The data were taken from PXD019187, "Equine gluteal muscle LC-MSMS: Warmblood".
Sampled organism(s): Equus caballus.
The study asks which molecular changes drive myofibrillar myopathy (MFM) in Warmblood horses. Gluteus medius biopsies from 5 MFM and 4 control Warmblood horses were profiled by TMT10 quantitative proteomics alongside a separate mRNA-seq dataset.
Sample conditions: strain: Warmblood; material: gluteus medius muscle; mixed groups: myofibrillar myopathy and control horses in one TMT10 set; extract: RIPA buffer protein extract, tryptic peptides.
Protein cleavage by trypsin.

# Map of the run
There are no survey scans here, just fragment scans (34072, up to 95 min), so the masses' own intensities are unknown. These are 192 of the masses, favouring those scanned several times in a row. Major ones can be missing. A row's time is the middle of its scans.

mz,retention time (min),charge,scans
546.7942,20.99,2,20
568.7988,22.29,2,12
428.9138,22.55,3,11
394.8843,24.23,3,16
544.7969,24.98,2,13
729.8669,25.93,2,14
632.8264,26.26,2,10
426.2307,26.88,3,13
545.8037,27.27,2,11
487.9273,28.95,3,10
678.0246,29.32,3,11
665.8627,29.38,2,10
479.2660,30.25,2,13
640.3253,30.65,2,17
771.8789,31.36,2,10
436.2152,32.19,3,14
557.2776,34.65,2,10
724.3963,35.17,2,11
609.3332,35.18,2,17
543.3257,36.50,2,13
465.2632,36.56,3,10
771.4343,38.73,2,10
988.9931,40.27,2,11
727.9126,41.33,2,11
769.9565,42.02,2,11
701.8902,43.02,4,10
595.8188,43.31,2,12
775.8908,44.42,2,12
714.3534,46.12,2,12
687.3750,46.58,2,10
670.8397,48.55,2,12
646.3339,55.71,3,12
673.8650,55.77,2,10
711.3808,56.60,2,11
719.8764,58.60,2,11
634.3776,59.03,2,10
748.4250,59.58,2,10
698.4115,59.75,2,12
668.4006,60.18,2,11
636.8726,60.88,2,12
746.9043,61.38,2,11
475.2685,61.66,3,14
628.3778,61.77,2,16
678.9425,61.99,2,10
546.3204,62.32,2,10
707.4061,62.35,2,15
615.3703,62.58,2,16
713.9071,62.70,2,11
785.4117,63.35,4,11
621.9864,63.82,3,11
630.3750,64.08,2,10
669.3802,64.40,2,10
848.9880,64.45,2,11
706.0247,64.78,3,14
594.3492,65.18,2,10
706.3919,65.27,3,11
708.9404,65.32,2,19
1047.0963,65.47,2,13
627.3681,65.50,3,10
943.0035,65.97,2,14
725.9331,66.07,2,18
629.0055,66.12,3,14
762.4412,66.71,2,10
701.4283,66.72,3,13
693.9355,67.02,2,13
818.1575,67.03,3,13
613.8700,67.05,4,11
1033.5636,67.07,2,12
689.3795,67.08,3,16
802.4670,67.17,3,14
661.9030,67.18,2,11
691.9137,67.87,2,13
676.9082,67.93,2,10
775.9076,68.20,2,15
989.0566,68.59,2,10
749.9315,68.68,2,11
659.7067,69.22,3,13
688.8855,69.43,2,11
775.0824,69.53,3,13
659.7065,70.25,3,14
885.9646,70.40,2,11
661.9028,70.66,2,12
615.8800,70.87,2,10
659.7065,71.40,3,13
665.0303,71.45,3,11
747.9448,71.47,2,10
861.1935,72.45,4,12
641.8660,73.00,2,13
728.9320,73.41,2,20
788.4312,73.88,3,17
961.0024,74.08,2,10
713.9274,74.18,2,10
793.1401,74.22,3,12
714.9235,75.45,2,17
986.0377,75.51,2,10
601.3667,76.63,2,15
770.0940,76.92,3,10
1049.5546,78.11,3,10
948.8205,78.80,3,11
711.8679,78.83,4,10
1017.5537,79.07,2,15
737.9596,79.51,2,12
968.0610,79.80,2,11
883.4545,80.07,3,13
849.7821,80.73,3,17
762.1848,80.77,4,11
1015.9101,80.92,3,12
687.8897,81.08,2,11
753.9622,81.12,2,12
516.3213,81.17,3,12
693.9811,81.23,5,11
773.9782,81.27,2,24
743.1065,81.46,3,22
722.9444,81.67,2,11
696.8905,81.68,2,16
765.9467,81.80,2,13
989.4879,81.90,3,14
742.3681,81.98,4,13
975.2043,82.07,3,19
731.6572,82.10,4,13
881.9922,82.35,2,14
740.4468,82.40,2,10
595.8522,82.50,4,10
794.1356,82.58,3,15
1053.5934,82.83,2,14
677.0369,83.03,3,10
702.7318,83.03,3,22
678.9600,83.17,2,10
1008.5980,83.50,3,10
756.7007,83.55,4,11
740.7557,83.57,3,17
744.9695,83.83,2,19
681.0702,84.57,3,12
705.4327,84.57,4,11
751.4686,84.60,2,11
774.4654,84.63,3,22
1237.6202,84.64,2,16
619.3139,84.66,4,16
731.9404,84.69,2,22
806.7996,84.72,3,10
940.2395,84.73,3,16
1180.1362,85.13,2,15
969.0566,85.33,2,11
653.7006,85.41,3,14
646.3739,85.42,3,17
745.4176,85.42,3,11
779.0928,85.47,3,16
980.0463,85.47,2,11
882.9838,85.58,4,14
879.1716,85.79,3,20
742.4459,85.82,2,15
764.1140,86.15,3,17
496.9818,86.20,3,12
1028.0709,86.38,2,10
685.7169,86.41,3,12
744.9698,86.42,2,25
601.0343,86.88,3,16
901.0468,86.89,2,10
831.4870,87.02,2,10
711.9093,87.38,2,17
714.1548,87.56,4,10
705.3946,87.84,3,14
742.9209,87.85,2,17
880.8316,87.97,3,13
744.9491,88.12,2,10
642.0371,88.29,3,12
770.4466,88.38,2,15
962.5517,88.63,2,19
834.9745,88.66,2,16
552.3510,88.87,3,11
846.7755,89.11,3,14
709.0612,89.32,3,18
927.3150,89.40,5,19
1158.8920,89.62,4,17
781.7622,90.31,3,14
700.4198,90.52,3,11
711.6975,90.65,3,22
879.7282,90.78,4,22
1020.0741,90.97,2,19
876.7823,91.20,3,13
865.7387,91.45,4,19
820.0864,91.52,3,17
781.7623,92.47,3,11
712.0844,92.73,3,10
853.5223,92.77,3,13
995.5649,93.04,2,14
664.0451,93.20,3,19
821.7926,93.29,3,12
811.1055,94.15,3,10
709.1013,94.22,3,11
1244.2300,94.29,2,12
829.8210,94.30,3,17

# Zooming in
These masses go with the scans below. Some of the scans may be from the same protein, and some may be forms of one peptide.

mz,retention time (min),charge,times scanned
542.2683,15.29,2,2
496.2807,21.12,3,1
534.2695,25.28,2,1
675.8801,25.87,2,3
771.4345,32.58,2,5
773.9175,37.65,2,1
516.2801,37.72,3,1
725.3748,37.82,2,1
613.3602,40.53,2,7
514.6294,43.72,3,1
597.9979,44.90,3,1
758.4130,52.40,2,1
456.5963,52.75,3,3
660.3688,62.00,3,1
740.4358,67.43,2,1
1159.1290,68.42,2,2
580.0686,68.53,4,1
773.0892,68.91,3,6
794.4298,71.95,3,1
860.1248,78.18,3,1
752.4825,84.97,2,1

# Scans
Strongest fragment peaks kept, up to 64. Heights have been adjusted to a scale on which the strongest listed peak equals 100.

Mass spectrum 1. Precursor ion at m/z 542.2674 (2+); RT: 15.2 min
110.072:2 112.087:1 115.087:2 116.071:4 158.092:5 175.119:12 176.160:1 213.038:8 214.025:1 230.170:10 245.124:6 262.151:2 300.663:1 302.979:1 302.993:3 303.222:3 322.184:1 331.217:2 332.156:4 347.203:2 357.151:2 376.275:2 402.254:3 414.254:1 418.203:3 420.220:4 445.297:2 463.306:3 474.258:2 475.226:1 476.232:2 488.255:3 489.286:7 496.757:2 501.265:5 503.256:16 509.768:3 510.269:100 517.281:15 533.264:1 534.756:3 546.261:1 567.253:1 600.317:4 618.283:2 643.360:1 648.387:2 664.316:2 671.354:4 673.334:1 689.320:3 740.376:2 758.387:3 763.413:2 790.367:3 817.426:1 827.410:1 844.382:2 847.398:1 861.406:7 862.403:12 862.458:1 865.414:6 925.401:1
Interpretation: (tmt)-TADM(ox)ASSR
Confidence: confident
Identified fragments: 112.09 (imm R-NH3), 158.09 (y1-NH3), 175.12 (y1), 230.17 (tag ion), 245.12 (y2-NH3), 262.15 (y2), 303.22 (a1), 331.22 (b1), 332.16 (y3-NH3), 402.25 (b2), 420.22 (y4), 489.29 (a3), 503.26 (y5-CH4SO), 510.27 (prec-CH4SO++), 517.28 (b3), 533.26 (prec-H2O++), 567.25 (y5), 600.32 (b4-CH4SO), 618.28 (y6-CH4SO), 664.32 (b4), 671.35 (b5-CH4SO), 689.32 (y7-CH4SO), 758.39 (b6-CH4SO)

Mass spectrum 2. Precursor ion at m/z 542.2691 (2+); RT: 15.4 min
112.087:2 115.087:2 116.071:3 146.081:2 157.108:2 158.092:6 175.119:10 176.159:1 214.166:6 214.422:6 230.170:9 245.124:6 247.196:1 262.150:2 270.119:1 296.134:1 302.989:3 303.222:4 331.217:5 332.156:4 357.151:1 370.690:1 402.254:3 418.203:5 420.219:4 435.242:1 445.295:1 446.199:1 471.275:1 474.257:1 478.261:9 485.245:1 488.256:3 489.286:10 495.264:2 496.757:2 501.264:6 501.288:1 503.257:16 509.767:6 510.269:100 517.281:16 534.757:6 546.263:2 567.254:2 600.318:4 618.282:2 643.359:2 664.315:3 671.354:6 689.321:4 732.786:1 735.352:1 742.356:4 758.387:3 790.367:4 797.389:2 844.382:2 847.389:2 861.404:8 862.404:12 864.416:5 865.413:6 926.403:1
The same precursor as scan 1 and at about the same time. The peaks in common include that scan's b1, b2, b3, b4, y1, y2, y4 and y5.
Interpretation: (tmt)-TADM(ox)ASSR
Confidence: confident
Identified fragments: 112.09 (imm R-NH3), 157.11 (y1-H2O), 158.09 (y1-NH3), 175.12 (y1), 230.17 (tag ion), 245.12 (y2-NH3), 262.15 (y2), 303.22 (a1), 331.22 (b1), 332.16 (y3-NH3), 402.25 (b2), 420.22 (y4), 489.29 (a3), 503.26 (y5-CH4SO), 510.27 (prec-CH4SO++), 517.28 (b3), 567.25 (y5), 600.32 (b4-CH4SO), 618.28 (y6-CH4SO), 664.32 (b4), 671.35 (b5-CH4SO), 689.32 (y7-CH4SO), 735.35 (b5), 758.39 (b6-CH4SO)

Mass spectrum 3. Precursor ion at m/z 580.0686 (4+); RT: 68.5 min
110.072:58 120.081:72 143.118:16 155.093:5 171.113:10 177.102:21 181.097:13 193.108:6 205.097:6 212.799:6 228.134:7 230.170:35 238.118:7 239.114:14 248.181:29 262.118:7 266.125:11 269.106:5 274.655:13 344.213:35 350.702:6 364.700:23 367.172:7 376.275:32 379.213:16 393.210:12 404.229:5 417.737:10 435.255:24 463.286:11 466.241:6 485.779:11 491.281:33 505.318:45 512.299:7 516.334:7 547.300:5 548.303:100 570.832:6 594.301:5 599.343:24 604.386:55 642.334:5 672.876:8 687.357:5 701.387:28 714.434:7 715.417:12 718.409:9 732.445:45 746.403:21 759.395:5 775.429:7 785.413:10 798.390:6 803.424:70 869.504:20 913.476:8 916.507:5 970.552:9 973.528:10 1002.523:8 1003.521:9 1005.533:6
Interpretation: (tmt)-NFGPTGIGFGGLTHQVEK(tmt)
Confidence: confident
Identified fragments: 110.07 (imm H), 120.08 (imm F), 143.12 (int. GI-CO), 171.11 (int. GI), 177.10 (int. FG-CO), 205.10 (int. FG), 228.13 (int. QV), 230.17 (tag ion), 239.11 (int. TH), 262.12 (int. GFG), 266.13 (int. HQ), 344.21 (b1), 367.17 (int. THQ), 376.28 (y1), 435.26 (y5++), 463.29 (a2), 466.24 (int. THQV), 485.78 (y6++), 491.28 (b2), 505.32 (y2), 548.30 (b3), 570.83 (y8++), 599.34 (y9++), 604.39 (y3), 672.88 (y10++), 701.39 (y11++), 714.43 (y4-H2O), 715.42 (y4-NH3), 718.41 (a5), 732.45 (y4), 746.40 (b5), 775.43 (a6), 785.41 (b6-H2O), 803.42 (b6), 869.50 (y5), 916.51 (b7), 970.55 (y6), 973.53 (b8)

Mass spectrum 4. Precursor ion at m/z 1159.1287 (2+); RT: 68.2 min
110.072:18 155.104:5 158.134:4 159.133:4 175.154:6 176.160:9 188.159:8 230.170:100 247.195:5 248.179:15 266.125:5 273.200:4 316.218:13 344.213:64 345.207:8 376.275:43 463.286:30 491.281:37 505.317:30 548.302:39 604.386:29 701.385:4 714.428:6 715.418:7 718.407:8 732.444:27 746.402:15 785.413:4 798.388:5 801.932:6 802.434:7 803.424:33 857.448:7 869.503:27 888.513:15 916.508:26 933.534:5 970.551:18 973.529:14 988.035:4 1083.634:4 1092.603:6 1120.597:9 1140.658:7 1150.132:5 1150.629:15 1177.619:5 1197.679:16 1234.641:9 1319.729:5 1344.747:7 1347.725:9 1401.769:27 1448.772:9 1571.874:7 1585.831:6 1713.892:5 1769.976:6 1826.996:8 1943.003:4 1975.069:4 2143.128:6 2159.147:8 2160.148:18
The same neutral mass as scan 3, at another charge and at about the same time. Shared peaks include that scan's b8, y1, y2, y3, y4, y5, y6 and y11++.
Interpretation: (tmt)-NFGPTGIGFGGLTHQVEK(tmt)
Confidence: confident
Identified fragments: 110.07 (imm H), 230.17 (tag ion), 266.13 (int. HQ), 316.22 (a1), 344.21 (b1), 376.28 (y1), 463.29 (a2), 491.28 (b2), 505.32 (y2), 548.30 (b3), 604.39 (y3), 701.39 (y11++), 714.43 (y4-H2O), 715.42 (y4-NH3), 718.41 (a5), 732.44 (y4), 746.40 (b5), 785.41 (b6-H2O), 803.42 (b6), 857.45 (b15++), 869.50 (y5), 888.51 (a7), 916.51 (b7), 970.55 (y6), 973.53 (b8), 1083.63 (y7), 1092.60 (a9), 1120.60 (b9), 1140.66 (y8), 1150.13 (prec-H2O++), 1150.63 (prec-NH3++), 1177.62 (b10), 1197.68 (y9), 1234.64 (b11), 1319.73 (a12), 1344.75 (y10), 1347.73 (b12), 1401.77 (y11), 1448.77 (b13), 1571.87 (y13), 1585.83 (b14), 1713.89 (b15), 1769.98 (y15), 1827.00 (y16)

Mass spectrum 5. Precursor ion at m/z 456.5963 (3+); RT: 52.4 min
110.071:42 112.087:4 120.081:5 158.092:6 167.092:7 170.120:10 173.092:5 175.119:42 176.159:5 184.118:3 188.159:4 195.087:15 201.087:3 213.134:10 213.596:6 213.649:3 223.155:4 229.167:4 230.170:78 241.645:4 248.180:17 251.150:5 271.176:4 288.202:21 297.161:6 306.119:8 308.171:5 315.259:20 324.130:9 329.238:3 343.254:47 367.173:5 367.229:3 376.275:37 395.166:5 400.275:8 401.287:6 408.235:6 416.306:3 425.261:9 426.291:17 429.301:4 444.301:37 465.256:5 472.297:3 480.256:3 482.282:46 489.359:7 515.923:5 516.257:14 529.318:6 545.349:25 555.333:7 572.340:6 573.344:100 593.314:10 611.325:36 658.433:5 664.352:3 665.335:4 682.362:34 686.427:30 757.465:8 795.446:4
Interpretation: (tmt)-ITELAEGHLR
Confidence: confident
Identified fragments: 110.07 (imm H), 112.09 (imm R-NH3), 158.09 (y1-NH3), 167.09 (int. GH-CO), 173.09 (int. AE-CO), 175.12 (y1), 195.09 (int. GH), 201.09 (int. AE), 213.13 (y3++), 223.16 (int. HL-CO), 230.17 (tag ion), 241.65 (y4++), 251.15 (int. HL), 271.18 (y2-NH3), 288.20 (y2), 297.16 (y5-H2O++), 306.12 (int. EGH-H2O), 308.17 (int. GHL), 315.26 (a1), 324.13 (int. EGH), 343.25 (b1), 395.17 (int. AEGH), 408.24 (y3-NH3), 416.31 (a2), 425.26 (y3), 426.29 (b2-H2O), 444.30 (b2), 465.26 (y4-NH3), 482.28 (y4), 545.35 (a3), 555.33 (b3-H2O), 573.34 (b3), 593.31 (y5-H2O), 611.33 (y5), 658.43 (a4), 664.35 (y6-H2O), 665.34 (y6-NH3), 682.36 (y6), 686.43 (b4), 757.47 (b5), 795.45 (y7)

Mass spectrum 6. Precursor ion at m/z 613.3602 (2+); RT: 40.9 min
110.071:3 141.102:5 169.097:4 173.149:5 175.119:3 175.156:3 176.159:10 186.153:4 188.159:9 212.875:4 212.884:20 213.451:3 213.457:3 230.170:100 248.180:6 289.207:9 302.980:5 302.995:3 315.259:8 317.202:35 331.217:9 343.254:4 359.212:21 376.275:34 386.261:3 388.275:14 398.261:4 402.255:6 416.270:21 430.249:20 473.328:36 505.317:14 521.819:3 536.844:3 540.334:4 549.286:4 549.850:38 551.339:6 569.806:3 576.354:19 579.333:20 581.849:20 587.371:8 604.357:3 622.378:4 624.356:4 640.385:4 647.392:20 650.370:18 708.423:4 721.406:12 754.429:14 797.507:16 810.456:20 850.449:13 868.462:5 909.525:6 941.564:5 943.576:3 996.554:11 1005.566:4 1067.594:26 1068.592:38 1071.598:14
Interpretation: (tmt)-SVYAAEK(tmt)
Confidence: confident
Identified fragments: 230.17 (tag ion), 289.21 (a1), 317.20 (b1), 376.28 (y1), 388.28 (a2), 398.26 (b2-H2O), 416.27 (b2), 505.32 (y2), 551.34 (a3), 576.35 (y3), 579.33 (b3), 604.36 (prec-H2O++), 622.38 (a4), 647.39 (y4), 650.37 (b4), 721.41 (b5), 810.46 (y5), 850.45 (b6), 909.53 (y6)

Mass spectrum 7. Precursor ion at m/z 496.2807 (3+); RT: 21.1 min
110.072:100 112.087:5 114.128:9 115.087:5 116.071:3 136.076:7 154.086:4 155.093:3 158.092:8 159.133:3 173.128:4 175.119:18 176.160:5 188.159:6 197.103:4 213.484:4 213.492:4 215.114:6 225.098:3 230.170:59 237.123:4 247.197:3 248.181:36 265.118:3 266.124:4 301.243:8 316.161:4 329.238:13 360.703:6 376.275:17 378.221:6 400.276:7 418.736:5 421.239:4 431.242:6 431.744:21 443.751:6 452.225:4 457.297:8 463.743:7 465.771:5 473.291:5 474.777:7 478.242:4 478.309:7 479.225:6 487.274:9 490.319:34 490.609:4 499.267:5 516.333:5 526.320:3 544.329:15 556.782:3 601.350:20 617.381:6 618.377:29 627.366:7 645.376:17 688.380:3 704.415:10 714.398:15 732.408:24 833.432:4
Interpretation: (tmt)-VAGSTSHQNK(tmt)
Confidence: confident
Identified fragments: 110.07 (imm H), 197.10 (int. SH-CO), 225.10 (int. SH), 230.17 (tag ion), 266.12 (int. HQ), 301.24 (a1), 329.24 (b1), 376.28 (y1), 378.22 (y4++), 400.28 (b2), 457.30 (b3), 463.74 (y6-NH3++), 473.29 (y2-NH3), 490.32 (y2), 490.61 (prec-NH3+++), 499.27 (b8++), 516.33 (a4), 526.32 (b4-H2O), 544.33 (b4), 601.35 (y3-NH3), 617.38 (a5), 618.38 (y3), 627.37 (b5-H2O), 645.38 (b5), 704.42 (a6), 714.40 (b6-H2O), 732.41 (b6)

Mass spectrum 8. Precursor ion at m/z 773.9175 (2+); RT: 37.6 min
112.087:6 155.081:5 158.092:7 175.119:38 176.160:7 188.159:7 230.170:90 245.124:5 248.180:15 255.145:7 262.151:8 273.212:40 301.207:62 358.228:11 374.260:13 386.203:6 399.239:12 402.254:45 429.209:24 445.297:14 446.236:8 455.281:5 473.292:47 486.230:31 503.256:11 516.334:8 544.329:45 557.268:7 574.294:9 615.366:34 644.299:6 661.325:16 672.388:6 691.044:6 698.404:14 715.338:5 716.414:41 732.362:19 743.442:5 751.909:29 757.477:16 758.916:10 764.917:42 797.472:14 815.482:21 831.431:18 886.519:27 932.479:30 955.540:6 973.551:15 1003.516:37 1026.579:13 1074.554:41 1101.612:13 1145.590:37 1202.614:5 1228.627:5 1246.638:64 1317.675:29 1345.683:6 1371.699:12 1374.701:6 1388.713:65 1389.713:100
Interpretation: (tmt)-ATAAATVASAGPSSR
Confidence: confident
Identified fragments: 112.09 (imm R-NH3), 155.08 (int. GP), 158.09 (y1-NH3), 175.12 (y1), 230.17 (tag ion), 245.12 (y2-NH3), 262.15 (y2), 273.21 (a1), 301.21 (b1), 374.26 (a2), 402.25 (b2), 429.21 (y4-NH3), 445.30 (a3), 446.24 (y4), 455.28 (b3-H2O), 473.29 (b3), 486.23 (y5-NH3), 503.26 (y5), 516.33 (a4), 544.33 (b4), 557.27 (y6-NH3), 574.29 (y6), 615.37 (b5), 644.30 (y7-NH3), 661.33 (y7), 698.40 (b6-H2O), 715.34 (y8-NH3), 716.41 (b6), 732.36 (y8), 764.92 (prec-H2O++), 797.47 (b7-H2O), 815.48 (b7), 831.43 (y9), 886.52 (b8), 932.48 (y10), 955.54 (b9-H2O), 973.55 (b9), 1003.52 (y11), 1026.58 (b10-H2O), 1074.55 (y12), 1101.61 (b11), 1145.59 (y13), 1228.63 (y14-H2O), 1246.64 (y14)

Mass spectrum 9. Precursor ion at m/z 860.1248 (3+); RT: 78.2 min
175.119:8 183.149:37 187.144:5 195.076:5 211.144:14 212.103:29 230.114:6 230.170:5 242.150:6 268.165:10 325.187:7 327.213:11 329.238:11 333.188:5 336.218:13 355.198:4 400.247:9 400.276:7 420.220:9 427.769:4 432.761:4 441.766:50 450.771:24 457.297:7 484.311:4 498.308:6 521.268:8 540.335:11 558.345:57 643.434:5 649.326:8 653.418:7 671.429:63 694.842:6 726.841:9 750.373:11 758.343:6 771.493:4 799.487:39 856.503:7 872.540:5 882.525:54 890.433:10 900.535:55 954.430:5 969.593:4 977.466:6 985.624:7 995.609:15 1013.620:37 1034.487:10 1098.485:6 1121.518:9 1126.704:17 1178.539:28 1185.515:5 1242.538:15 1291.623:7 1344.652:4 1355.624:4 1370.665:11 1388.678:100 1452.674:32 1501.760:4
Interpretation: (tmt)-VAGTLQTLIPLGSGSGM(ox)TQTSSAR
Confidence: confident
Identified fragments: 175.12 (y1), 183.15 (int. IP-CO), 211.14 (int. IP), 212.10 (int. QT-H2O), 230.11 (int. QT), 230.17 (tag ion), 242.15 (int. LQ), 268.17 (int. PLG), 329.24 (b1), 333.19 (y3), 355.20 (int. PLGS), 400.28 (b2), 420.22 (y4), 457.30 (b3), 521.27 (y5), 540.34 (b4-H2O), 558.35 (b4), 643.43 (a5), 649.33 (y6), 653.42 (b5-H2O), 671.43 (b5), 694.84 (y15-CH4SO++), 726.84 (y15++), 750.37 (y7), 771.49 (a6), 799.49 (b6), 872.54 (a7), 882.53 (b7-H2O), 890.43 (y9-CH4SO), 900.54 (b7), 954.43 (y9), 977.47 (y10-CH4SO), 985.62 (a8), 995.61 (b8-H2O), 1013.62 (b8), 1034.49 (y11-CH4SO), 1098.49 (y11), 1121.52 (y12-CH4SO), 1126.70 (b9), 1178.54 (y13-CH4SO), 1185.52 (y12), 1242.54 (y13), 1291.62 (y14-CH4SO), 1355.62 (y14), 1388.68 (y15-CH4SO), 1452.67 (y15), 1501.76 (y16-CH4SO)

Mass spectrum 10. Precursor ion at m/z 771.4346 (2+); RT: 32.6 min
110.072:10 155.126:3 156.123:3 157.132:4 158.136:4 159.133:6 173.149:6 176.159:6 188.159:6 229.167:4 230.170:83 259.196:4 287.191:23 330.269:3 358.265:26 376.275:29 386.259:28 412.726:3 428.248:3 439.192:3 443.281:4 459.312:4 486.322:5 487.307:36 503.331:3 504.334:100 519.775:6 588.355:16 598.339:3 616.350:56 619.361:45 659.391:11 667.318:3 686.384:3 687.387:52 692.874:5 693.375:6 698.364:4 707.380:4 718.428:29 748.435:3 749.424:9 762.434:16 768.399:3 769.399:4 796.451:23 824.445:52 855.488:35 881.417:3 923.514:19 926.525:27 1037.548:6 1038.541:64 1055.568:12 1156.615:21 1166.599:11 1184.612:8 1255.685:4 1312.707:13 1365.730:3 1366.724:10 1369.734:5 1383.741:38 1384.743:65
Interpretation: (tmt)-GHLFAAPDQK(tmt)
Confidence: possible
Identified fragments: 110.07 (imm H), 230.17 (tag ion), 259.20 (a1), 287.19 (b1), 376.28 (y1), 486.32 (y2-H2O), 487.31 (y2-NH3), 504.33 (y2), 519.78 (b8++), 619.36 (y3), 762.43 (prec-H2O++), 923.51 (b7), 1038.54 (b8), 1166.60 (b9), 1255.69 (y9)

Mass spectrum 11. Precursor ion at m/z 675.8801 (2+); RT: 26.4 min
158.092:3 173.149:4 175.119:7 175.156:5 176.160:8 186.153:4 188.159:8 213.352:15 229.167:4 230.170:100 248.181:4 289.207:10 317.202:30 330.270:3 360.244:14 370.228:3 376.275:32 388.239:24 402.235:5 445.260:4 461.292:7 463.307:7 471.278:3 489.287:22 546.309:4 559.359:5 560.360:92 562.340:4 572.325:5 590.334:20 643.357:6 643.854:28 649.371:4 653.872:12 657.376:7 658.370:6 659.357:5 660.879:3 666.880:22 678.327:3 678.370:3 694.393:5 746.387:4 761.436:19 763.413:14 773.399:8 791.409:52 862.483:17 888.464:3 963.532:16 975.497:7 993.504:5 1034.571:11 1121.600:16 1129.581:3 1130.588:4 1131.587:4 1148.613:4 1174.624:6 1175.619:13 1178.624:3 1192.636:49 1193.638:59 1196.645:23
Interpretation: (tmt)-SATTSNPSK(tmt)
Confidence: confident
Identified fragments: 230.17 (tag ion), 289.21 (a1), 317.20 (b1), 360.24 (a2), 370.23 (b2-H2O), 376.28 (y1), 388.24 (b2), 461.29 (a3), 463.31 (y2), 471.28 (b3-H2O), 489.29 (b3), 560.36 (y3), 562.34 (a4), 572.33 (b4-H2O), 590.33 (b4), 657.38 (y4-NH3), 659.36 (b5-H2O), 666.88 (prec-H2O++), 761.44 (y5), 763.41 (a6), 773.40 (b6-H2O), 791.41 (b6), 862.48 (y6), 888.46 (b7), 963.53 (y7), 975.50 (b8), 1034.57 (y8)

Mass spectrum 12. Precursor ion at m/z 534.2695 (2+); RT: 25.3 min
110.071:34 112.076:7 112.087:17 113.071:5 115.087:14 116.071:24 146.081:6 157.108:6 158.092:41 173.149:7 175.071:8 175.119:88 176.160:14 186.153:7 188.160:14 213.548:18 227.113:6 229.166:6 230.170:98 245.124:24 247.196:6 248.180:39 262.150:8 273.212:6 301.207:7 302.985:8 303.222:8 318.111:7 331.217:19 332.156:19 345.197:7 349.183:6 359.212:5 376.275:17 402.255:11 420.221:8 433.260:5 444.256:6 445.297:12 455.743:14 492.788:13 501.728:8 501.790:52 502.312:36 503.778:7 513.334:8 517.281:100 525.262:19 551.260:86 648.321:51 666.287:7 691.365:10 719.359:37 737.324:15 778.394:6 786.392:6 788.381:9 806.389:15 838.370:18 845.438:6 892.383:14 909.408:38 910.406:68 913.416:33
Relative to scan 1, the neutral mass is about 16.00 Da lighter. The peaks in common include scan 1's b1, b2, b3, y1, y2 and y4. Moved by the same mass: that scan's b4 to 648.32, y5 to 551.26.
Interpretation: (tmt)-TADMASSR
Confidence: confident
Identified fragments: 112.09 (imm R-NH3), 157.11 (y1-H2O), 158.09 (y1-NH3), 175.07 (int. SS), 175.12 (y1), 230.17 (tag ion), 245.12 (y2-NH3), 262.15 (y2), 303.22 (a1), 318.11 (int. ADM), 331.22 (b1), 332.16 (y3-NH3), 349.18 (y3), 402.26 (b2), 420.22 (y4), 517.28 (b3), 525.26 (prec-H2O++), 551.26 (y5), 648.32 (b4), 666.29 (y6), 691.37 (a5), 719.36 (b5), 737.32 (y7), 778.39 (a6), 788.38 (b6-H2O), 806.39 (b6)

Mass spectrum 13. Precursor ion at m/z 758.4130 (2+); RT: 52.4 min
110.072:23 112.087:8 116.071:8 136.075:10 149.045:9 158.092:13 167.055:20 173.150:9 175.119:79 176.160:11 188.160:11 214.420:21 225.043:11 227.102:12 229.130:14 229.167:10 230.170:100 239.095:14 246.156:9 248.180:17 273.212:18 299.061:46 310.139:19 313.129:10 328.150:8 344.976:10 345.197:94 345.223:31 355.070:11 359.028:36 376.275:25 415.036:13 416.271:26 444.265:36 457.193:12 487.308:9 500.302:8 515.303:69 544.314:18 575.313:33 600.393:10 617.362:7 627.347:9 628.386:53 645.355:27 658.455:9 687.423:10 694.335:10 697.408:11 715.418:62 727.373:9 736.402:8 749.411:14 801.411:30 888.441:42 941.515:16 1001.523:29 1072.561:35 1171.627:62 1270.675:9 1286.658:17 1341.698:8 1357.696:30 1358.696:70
Interpretation: (tmt)-DVALSPETEVAR
Confidence: confident
Identified fragments: 112.09 (imm R-NH3), 158.09 (y1-NH3), 175.12 (y1), 227.10 (int. PE), 229.13 (y2-NH3), 230.17 (tag ion), 246.16 (y2), 310.14 (int. PET-H2O), 328.15 (int. PET), 345.20 (b1), 345.22 (y3), 416.27 (a2), 444.27 (b2), 457.19 (int. PETE), 487.31 (a3), 515.30 (b3), 575.31 (y5), 600.39 (a4), 628.39 (b4), 687.42 (a5), 697.41 (b5-H2O), 715.42 (b5), 749.41 (prec-H2O++), 801.41 (y7), 888.44 (y8), 941.52 (b7), 1001.52 (y9), 1072.56 (y10), 1270.68 (b10), 1341.70 (b11)

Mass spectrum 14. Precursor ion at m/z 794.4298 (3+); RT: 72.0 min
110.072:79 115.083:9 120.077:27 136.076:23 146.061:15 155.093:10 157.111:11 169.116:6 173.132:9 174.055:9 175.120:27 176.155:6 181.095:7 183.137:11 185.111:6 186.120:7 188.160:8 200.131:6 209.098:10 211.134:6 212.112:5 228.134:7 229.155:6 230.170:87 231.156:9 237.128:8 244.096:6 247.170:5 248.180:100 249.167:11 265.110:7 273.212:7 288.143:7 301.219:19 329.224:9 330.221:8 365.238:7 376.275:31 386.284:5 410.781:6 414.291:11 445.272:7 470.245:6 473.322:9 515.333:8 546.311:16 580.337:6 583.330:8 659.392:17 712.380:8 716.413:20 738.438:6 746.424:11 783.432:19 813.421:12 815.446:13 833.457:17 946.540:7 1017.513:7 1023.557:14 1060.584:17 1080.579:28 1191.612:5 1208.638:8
Interpretation: (tmt)-SQTISSLNLQGPLTEISAHR
Confidence: confident
Identified fragments: 110.07 (imm H), 175.12 (y1), 230.17 (tag ion), 470.25 (y4), 546.31 (b3), 583.33 (y5), 659.39 (b4), 712.38 (y6), 746.42 (b5), 813.42 (y7), 815.45 (b6-H2O), 833.46 (b6), 946.54 (b7), 1023.56 (y9), 1060.58 (b8), 1080.58 (y10), 1191.61 (y11-NH3), 1208.64 (y11)

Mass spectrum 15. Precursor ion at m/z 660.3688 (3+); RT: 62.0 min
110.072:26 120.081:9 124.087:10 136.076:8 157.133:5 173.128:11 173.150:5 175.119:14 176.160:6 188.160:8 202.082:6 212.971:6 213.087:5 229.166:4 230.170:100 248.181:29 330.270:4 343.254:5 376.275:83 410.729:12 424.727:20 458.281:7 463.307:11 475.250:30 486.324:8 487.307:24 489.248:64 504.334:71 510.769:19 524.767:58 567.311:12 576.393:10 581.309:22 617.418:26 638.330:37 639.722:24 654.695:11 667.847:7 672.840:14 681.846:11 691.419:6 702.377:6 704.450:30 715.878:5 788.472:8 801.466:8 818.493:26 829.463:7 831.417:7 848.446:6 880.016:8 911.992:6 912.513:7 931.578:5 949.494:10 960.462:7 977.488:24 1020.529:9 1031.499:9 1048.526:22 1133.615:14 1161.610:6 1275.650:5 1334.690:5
Interpretation: (tmt)-REFGEEALNSLQK(tmt)
Confidence: confident
Identified fragments: 120.08 (imm F), 202.08 (int. NS), 230.17 (tag ion), 376.28 (y1), 424.73 (b5++), 486.32 (y2-H2O), 487.31 (y2-NH3), 489.25 (b6++), 504.33 (y2), 524.77 (b7++), 581.31 (b8++), 617.42 (y3), 638.33 (b9++), 654.70 (prec-NH3+++), 672.84 (b10-H2O++), 681.85 (b10++), 702.38 (b4-NH3), 704.45 (y4), 801.47 (y5-NH3), 818.49 (y5), 831.42 (b5-NH3), 848.45 (b5), 931.58 (y6), 949.49 (a6), 960.46 (b6-NH3), 977.49 (b6), 1020.53 (a7), 1031.50 (b7-NH3), 1048.53 (b7), 1133.62 (a8), 1161.61 (b8), 1275.65 (b9)

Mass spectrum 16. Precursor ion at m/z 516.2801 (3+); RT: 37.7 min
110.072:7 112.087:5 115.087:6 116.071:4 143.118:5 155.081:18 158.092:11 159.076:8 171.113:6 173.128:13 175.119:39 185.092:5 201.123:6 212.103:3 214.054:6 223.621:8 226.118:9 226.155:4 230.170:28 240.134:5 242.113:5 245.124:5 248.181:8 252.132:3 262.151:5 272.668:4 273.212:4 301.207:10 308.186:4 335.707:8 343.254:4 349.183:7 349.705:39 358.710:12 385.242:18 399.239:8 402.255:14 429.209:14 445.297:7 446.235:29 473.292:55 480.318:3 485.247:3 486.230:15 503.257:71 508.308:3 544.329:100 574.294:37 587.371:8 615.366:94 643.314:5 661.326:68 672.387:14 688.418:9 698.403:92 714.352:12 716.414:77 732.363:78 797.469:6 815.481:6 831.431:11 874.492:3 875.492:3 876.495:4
The same neutral mass as scan 8, at another charge and at about the same time. The peaks in common include that scan's y1, y2, y4, y5, y6, y7, y8 and y9.
Interpretation: (tmt)-ATAAATVASAGPSSR
Confidence: confident
Identified fragments: 112.09 (imm R-NH3), 143.12 (int. VA-CO), 155.08 (int. GP), 158.09 (y1-NH3), 159.08 (int. AS), 171.11 (int. VA), 173.13 (int. TV-CO), 175.12 (y1), 185.09 (int. PS), 201.12 (int. TV), 223.62 (y4++), 226.12 (int. AGP), 230.17 (tag ion), 242.11 (int. GPS), 245.12 (y2-NH3), 252.13 (y5++), 262.15 (y2), 273.21 (a1), 301.21 (b1), 349.18 (y3), 402.26 (b2), 429.21 (y4-NH3), 445.30 (a3), 446.24 (y4), 473.29 (b3), 485.25 (y5-H2O), 486.23 (y5-NH3), 503.26 (y5), 544.33 (b4), 574.29 (y6), 587.37 (a5), 615.37 (b5), 643.31 (y7-H2O), 661.33 (y7), 688.42 (a6), 698.40 (b6-H2O), 714.35 (y8-H2O), 716.41 (b6), 732.36 (y8), 797.47 (b7-H2O), 815.48 (b7), 831.43 (y9)

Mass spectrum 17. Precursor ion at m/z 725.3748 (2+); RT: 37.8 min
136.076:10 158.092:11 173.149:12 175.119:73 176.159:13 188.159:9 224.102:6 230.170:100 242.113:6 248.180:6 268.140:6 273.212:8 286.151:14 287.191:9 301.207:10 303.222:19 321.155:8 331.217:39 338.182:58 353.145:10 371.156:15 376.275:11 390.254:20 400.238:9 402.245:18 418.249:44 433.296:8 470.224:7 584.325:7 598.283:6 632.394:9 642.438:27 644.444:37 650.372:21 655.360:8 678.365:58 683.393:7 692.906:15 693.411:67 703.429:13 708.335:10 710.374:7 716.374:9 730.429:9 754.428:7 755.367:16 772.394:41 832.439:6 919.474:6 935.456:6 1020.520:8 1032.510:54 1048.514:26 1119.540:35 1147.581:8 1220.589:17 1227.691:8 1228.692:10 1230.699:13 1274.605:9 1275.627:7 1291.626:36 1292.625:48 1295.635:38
Interpretation: (tmt)-TSPYPGSEVQR
Confidence: confident
Identified fragments: 136.08 (imm Y), 158.09 (y1-NH3), 175.12 (y1), 224.10 (int. PGS-H2O), 230.17 (tag ion), 242.11 (int. PGS), 286.15 (y2-NH3), 303.22 (a1), 331.22 (b1), 371.16 (int. PGSE), 390.25 (a2), 400.24 (b2-H2O), 402.25 (y3), 418.25 (b2), 470.22 (int. PGSEV), 598.28 (int. PGSEVQ), 650.37 (a4), 678.37 (b4), 716.37 (prec-H2O++), 755.37 (y7-NH3), 772.39 (y7), 832.44 (b6), 919.47 (b7), 935.46 (y8), 1020.52 (a8), 1032.51 (y9), 1048.51 (b8), 1119.54 (y10), 1147.58 (b9)

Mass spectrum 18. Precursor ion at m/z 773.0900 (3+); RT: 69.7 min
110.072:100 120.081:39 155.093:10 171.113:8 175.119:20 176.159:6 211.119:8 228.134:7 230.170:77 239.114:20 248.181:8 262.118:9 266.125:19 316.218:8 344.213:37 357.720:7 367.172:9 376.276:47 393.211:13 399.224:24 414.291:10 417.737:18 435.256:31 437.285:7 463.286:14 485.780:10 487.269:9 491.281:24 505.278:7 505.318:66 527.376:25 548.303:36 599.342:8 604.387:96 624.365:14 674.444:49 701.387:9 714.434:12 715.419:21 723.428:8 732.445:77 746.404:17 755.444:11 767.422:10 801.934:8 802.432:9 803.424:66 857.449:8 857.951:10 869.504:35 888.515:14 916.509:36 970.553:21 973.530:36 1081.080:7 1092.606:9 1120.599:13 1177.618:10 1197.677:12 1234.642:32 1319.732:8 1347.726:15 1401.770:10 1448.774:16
The same neutral mass as scan 3, in a different charge state. Recurring here: that scan's y3, y4, y5, y5++, y6, y6++, y9++ and y11++.
Interpretation: (tmt)-NFGPTGIGFGGLTHQVEK(tmt)
Confidence: confident
Identified fragments: 110.07 (imm H), 120.08 (imm F), 171.11 (int. GI), 211.12 (int. TH-CO), 228.13 (int. QV), 230.17 (tag ion), 239.11 (int. TH), 262.12 (int. GFG), 266.13 (int. HQ), 316.22 (a1), 344.21 (b1), 357.72 (y4-H2O++), 367.17 (int. THQ), 376.28 (y1), 435.26 (y5++), 463.29 (a2), 485.78 (y6++), 491.28 (b2), 505.32 (y2), 548.30 (b3), 599.34 (y9++), 604.39 (y3), 701.39 (y11++), 714.43 (y4-H2O), 715.42 (y4-NH3), 732.45 (y4), 746.40 (b5), 767.42 (prec-NH3+++), 803.42 (b6), 857.45 (b15++), 857.95 (b15++ M+1), 869.50 (y5), 888.52 (a7), 916.51 (b7), 970.55 (y6), 973.53 (b8), 1092.61 (a9), 1120.60 (b9), 1177.62 (b10), 1197.68 (y9), 1234.64 (b11), 1319.73 (a12), 1347.73 (b12), 1401.77 (y11), 1448.77 (b13)

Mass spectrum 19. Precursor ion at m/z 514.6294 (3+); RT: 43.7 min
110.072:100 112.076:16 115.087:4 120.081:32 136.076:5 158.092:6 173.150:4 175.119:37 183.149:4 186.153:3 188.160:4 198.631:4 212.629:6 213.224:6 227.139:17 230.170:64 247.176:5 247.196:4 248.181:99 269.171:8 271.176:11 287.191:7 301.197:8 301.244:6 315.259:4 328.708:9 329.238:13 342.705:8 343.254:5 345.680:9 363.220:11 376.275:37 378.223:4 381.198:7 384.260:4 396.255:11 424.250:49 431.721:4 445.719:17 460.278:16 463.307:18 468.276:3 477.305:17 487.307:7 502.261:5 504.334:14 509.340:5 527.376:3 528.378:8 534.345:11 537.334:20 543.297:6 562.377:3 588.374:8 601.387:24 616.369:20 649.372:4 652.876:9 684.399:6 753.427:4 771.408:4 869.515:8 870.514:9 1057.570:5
Interpretation: (tmt)-GHLFAADPQK(tmt)
Confidence: confident
Identified fragments: 110.07 (imm H), 120.08 (imm F), 212.63 (b2++), 230.17 (tag ion), 269.17 (b3++), 287.19 (b1), 301.20 (y3++), 342.71 (b4++), 376.28 (y1), 378.22 (b5++), 396.26 (a2), 424.25 (b2), 487.31 (y2-NH3), 504.33 (y2), 509.34 (a3), 537.33 (b3), 601.39 (y3), 684.40 (b4)

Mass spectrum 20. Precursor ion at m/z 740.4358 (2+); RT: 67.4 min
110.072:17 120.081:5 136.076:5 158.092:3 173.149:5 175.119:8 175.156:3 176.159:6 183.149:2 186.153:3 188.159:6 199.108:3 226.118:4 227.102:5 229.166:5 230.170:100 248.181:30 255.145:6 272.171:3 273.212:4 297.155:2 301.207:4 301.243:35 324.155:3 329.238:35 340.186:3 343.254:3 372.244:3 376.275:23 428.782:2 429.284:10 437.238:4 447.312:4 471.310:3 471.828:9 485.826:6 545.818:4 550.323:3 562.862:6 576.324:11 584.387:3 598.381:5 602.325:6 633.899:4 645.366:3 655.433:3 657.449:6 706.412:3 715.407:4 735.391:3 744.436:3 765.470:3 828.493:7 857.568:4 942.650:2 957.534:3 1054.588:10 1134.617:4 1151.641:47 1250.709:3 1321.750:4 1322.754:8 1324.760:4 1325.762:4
Interpretation: (tmt)-VPPELLGVSSPR
Confidence: confident
Identified fragments: 158.09 (y1-NH3), 175.12 (y1), 230.17 (tag ion), 255.15 (y2-NH3), 272.17 (y2), 301.24 (a1), 324.16 (int. PPE), 329.24 (b1), 340.19 (int. PEL), 437.24 (int. PPEL), 550.32 (int. PPELL), 576.32 (y11++), 602.33 (y6), 715.41 (y7), 765.47 (b5), 828.49 (y8), 957.53 (y9), 1054.59 (y10), 1134.62 (y11-NH3), 1151.64 (y11)

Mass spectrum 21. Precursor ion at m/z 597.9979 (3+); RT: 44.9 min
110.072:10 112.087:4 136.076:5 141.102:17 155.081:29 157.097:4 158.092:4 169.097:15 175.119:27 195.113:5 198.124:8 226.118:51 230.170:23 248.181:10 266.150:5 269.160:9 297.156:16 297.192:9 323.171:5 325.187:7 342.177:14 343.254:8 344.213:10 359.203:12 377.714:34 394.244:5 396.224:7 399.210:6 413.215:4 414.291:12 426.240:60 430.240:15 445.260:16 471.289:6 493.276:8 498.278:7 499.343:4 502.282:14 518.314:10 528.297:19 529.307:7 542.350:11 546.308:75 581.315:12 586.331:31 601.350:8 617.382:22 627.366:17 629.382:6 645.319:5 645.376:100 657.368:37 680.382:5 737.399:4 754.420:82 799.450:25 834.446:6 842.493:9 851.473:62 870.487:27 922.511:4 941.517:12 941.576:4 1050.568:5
Interpretation: (tmt)-NTTVPGAAPPAGVAPSR
Confidence: confident
Identified fragments: 112.09 (imm R-NH3), 141.10 (int. AP-CO), 155.08 (int. PG), 157.10 (int. GV), 158.09 (y1-NH3), 169.10 (int. AP), 175.12 (y1), 195.11 (int. PP), 226.12 (int. PGA), 230.17 (tag ion), 266.15 (int. APP), 297.16 (int. PGAA), 323.17 (int. PPAG), 325.19 (int. VPGA), 342.18 (y3-NH3), 344.21 (b1), 359.20 (y3), 377.71 (y8++), 396.22 (int. PAGVA), 413.22 (y4-NH3), 426.24 (y9++), 430.24 (y4), 445.26 (b2), 493.28 (int. PPAGVA), 518.31 (a3), 528.30 (b3-H2O), 529.31 (y5), 546.31 (b3), 586.33 (y6), 617.38 (a4), 627.37 (b4-H2O), 645.38 (b4), 657.37 (y7), 737.40 (y8-NH3), 754.42 (y8), 799.45 (b6), 834.45 (y9-NH3), 842.49 (a7), 851.47 (y9), 870.49 (b7), 922.51 (y10), 941.52 (b8), 1050.57 (y12)

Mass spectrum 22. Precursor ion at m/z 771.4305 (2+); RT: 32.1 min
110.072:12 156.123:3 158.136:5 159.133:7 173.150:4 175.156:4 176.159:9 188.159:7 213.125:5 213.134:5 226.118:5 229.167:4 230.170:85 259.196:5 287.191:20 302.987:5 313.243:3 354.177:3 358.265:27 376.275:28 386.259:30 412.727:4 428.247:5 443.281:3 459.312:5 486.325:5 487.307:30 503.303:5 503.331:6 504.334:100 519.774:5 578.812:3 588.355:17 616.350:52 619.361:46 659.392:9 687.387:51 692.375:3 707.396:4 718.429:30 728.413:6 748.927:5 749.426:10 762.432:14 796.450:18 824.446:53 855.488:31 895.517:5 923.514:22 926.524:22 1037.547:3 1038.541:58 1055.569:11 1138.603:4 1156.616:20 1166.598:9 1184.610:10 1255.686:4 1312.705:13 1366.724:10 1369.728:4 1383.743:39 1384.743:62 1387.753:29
Interpretation: (tmt)-GHLFAAPDQK(tmt)
Confidence: unlikely
Identified fragments: 110.07 (imm H), 230.17 (tag ion), 259.20 (a1), 287.19 (b1), 376.28 (y1), 487.31 (y2-NH3), 504.33 (y2), 519.77 (b8++), 619.36 (y3), 762.43 (prec-H2O++), 923.51 (b7), 1038.54 (b8), 1138.60 (a9), 1166.60 (b9), 1255.69 (y9)

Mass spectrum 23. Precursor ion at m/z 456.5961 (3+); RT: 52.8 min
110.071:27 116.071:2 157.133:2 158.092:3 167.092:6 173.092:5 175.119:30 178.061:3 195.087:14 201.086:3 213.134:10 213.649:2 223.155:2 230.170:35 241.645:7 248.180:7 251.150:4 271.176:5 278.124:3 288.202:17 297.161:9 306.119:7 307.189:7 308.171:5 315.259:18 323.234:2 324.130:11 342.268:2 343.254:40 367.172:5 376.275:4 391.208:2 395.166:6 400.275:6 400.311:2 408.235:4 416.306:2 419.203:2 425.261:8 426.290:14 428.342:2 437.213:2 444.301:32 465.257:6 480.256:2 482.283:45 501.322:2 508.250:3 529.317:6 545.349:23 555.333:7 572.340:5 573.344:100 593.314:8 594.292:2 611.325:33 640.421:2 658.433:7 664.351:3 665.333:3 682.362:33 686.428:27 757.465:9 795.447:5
The same precursor as scan 5 and at about the same time. Recurring here: that scan's y2, y3, y3++, y4, y4++, y5, y6 and y7.
Interpretation: (tmt)-ITELAEGHLR
Confidence: confident
Identified fragments: 110.07 (imm H), 158.09 (y1-NH3), 167.09 (int. GH-CO), 173.09 (int. AE-CO), 175.12 (y1), 195.09 (int. GH), 201.09 (int. AE), 213.13 (y3++), 223.16 (int. HL-CO), 230.17 (tag ion), 241.65 (y4++), 251.15 (int. HL), 271.18 (y2-NH3), 288.20 (y2), 297.16 (y5-H2O++), 306.12 (int. EGH-H2O), 308.17 (int. GHL), 315.26 (a1), 324.13 (int. EGH), 343.25 (b1), 395.17 (int. AEGH), 408.24 (y3-NH3), 416.31 (a2), 425.26 (y3), 426.29 (b2-H2O), 437.21 (int. EGHL), 444.30 (b2), 465.26 (y4-NH3), 482.28 (y4), 545.35 (a3), 555.33 (b3-H2O), 573.34 (b3), 593.31 (y5-H2O), 594.29 (y5-NH3), 611.33 (y5), 658.43 (a4), 664.35 (y6-H2O), 665.33 (y6-NH3), 682.36 (y6), 686.43 (b4), 757.47 (b5), 795.45 (y7)

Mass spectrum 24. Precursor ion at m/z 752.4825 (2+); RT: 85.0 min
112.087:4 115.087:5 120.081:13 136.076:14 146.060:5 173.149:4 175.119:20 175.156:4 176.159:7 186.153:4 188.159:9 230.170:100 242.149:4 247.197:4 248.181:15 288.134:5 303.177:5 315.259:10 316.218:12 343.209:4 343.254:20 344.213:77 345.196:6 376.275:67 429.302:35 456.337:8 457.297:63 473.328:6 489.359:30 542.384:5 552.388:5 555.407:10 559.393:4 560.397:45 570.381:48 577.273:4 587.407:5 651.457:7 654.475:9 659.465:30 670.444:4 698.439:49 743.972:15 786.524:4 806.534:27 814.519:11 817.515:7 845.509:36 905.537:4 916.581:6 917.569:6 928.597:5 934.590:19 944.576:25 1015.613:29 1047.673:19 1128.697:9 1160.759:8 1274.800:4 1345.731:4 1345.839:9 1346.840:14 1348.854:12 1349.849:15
Interpretation: (tmt)-NILQFVAIK(tmt)
Confidence: confident
Identified fragments: 120.08 (imm F), 230.17 (tag ion), 242.15 (int. LQ), 316.22 (a1), 344.21 (b1), 376.28 (y1), 429.30 (a2), 457.30 (b2), 489.36 (y2), 542.38 (a3), 560.40 (y3), 570.38 (b3), 659.47 (y4), 670.44 (a4), 698.44 (b4), 743.97 (prec-NH3++), 806.53 (y5), 817.52 (a5), 845.51 (b5), 916.58 (a6), 917.57 (y6-NH3), 934.59 (y6), 944.58 (b6), 1015.61 (b7), 1047.67 (y7), 1128.70 (b8), 1160.76 (y8)

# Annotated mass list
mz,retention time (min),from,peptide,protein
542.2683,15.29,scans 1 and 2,(tmt)-TADM(ox)ASSR,MAP4
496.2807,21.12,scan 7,(tmt)-VAGSTSHQNK(tmt),MAP4
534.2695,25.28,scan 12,(tmt)-TADMASSR,MAP4
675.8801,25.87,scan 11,(tmt)-SATTSNPSK(tmt),Cysteine and glycine rich protein 3 (A0A9L0R9H3)
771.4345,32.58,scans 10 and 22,(tmt)-GHLFAAPDQK(tmt) (uncertain),-
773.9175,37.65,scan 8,(tmt)-ATAAATVASAGPSSR,MAP4
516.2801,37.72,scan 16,(tmt)-ATAAATVASAGPSSR,MAP4
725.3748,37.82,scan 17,(tmt)-TSPYPGSEVQR,NUDT9
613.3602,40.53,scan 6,(tmt)-SVYAAEK(tmt),Cysteine and glycine rich protein 3 (A0A9L0R9H3)
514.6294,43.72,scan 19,(tmt)-GHLFAADPQK(tmt),MAP4
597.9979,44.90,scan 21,(tmt)-NTTVPGAAPPAGVAPSR,MAP4
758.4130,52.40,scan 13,(tmt)-DVALSPETEVAR,MAP4
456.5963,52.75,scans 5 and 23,(tmt)-ITELAEGHLR,MAP4
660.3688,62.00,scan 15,(tmt)-REFGEEALNSLQK(tmt),NUDT9
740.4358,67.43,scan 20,(tmt)-VPPELLGVSSPR,MAP4
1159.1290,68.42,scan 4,(tmt)-NFGPTGIGFGGLTHQVEK(tmt),Cysteine and glycine rich protein 3 (A0A9L0R9H3)
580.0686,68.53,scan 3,(tmt)-NFGPTGIGFGGLTHQVEK(tmt),Cysteine and glycine rich protein 3 (A0A9L0R9H3)
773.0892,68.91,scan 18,(tmt)-NFGPTGIGFGGLTHQVEK(tmt),Cysteine and glycine rich protein 3 (A0A9L0R9H3)
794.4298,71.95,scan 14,(tmt)-SQTISSLNLQGPLTEISAHR,MAP4
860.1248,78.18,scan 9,(tmt)-VAGTLQTLIPLGSGSGM(ox)TQTSSAR,MAP4
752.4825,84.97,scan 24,(tmt)-NILQFVAIK(tmt),NUDT9

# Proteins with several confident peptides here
- Scans 1, 2, 5, 7, 8, 9, 12, 13, 14, 16, 19, 20, 21 and 23: 10 peptides of Microtubule-associated protein (MAP4, A0A3Q2LJQ0). These scans cover residues 245-252, 477-488, 640-651, 741-750, 858-877, 1092-1115, 1191-1200, 1509-1518, 1879-1893 and 1941-1957 of its 2221 residues.
- Scans 3, 4, 6, 11 and 18: 3 peptides of Cysteine and glycine rich protein 3 (LOC111771872, A0A9L0R9H3). These scans cover residues 149-157, 174-180 and 223-240 of its 242 residues.
- Scans 15, 17 and 24: 3 peptides of ADP-ribose pyrophosphatase, mitochondrial (NUDT9, A0A3Q2HZH7). These scans cover residues 67-77, 195-203 and 229-241 of its 350 residues.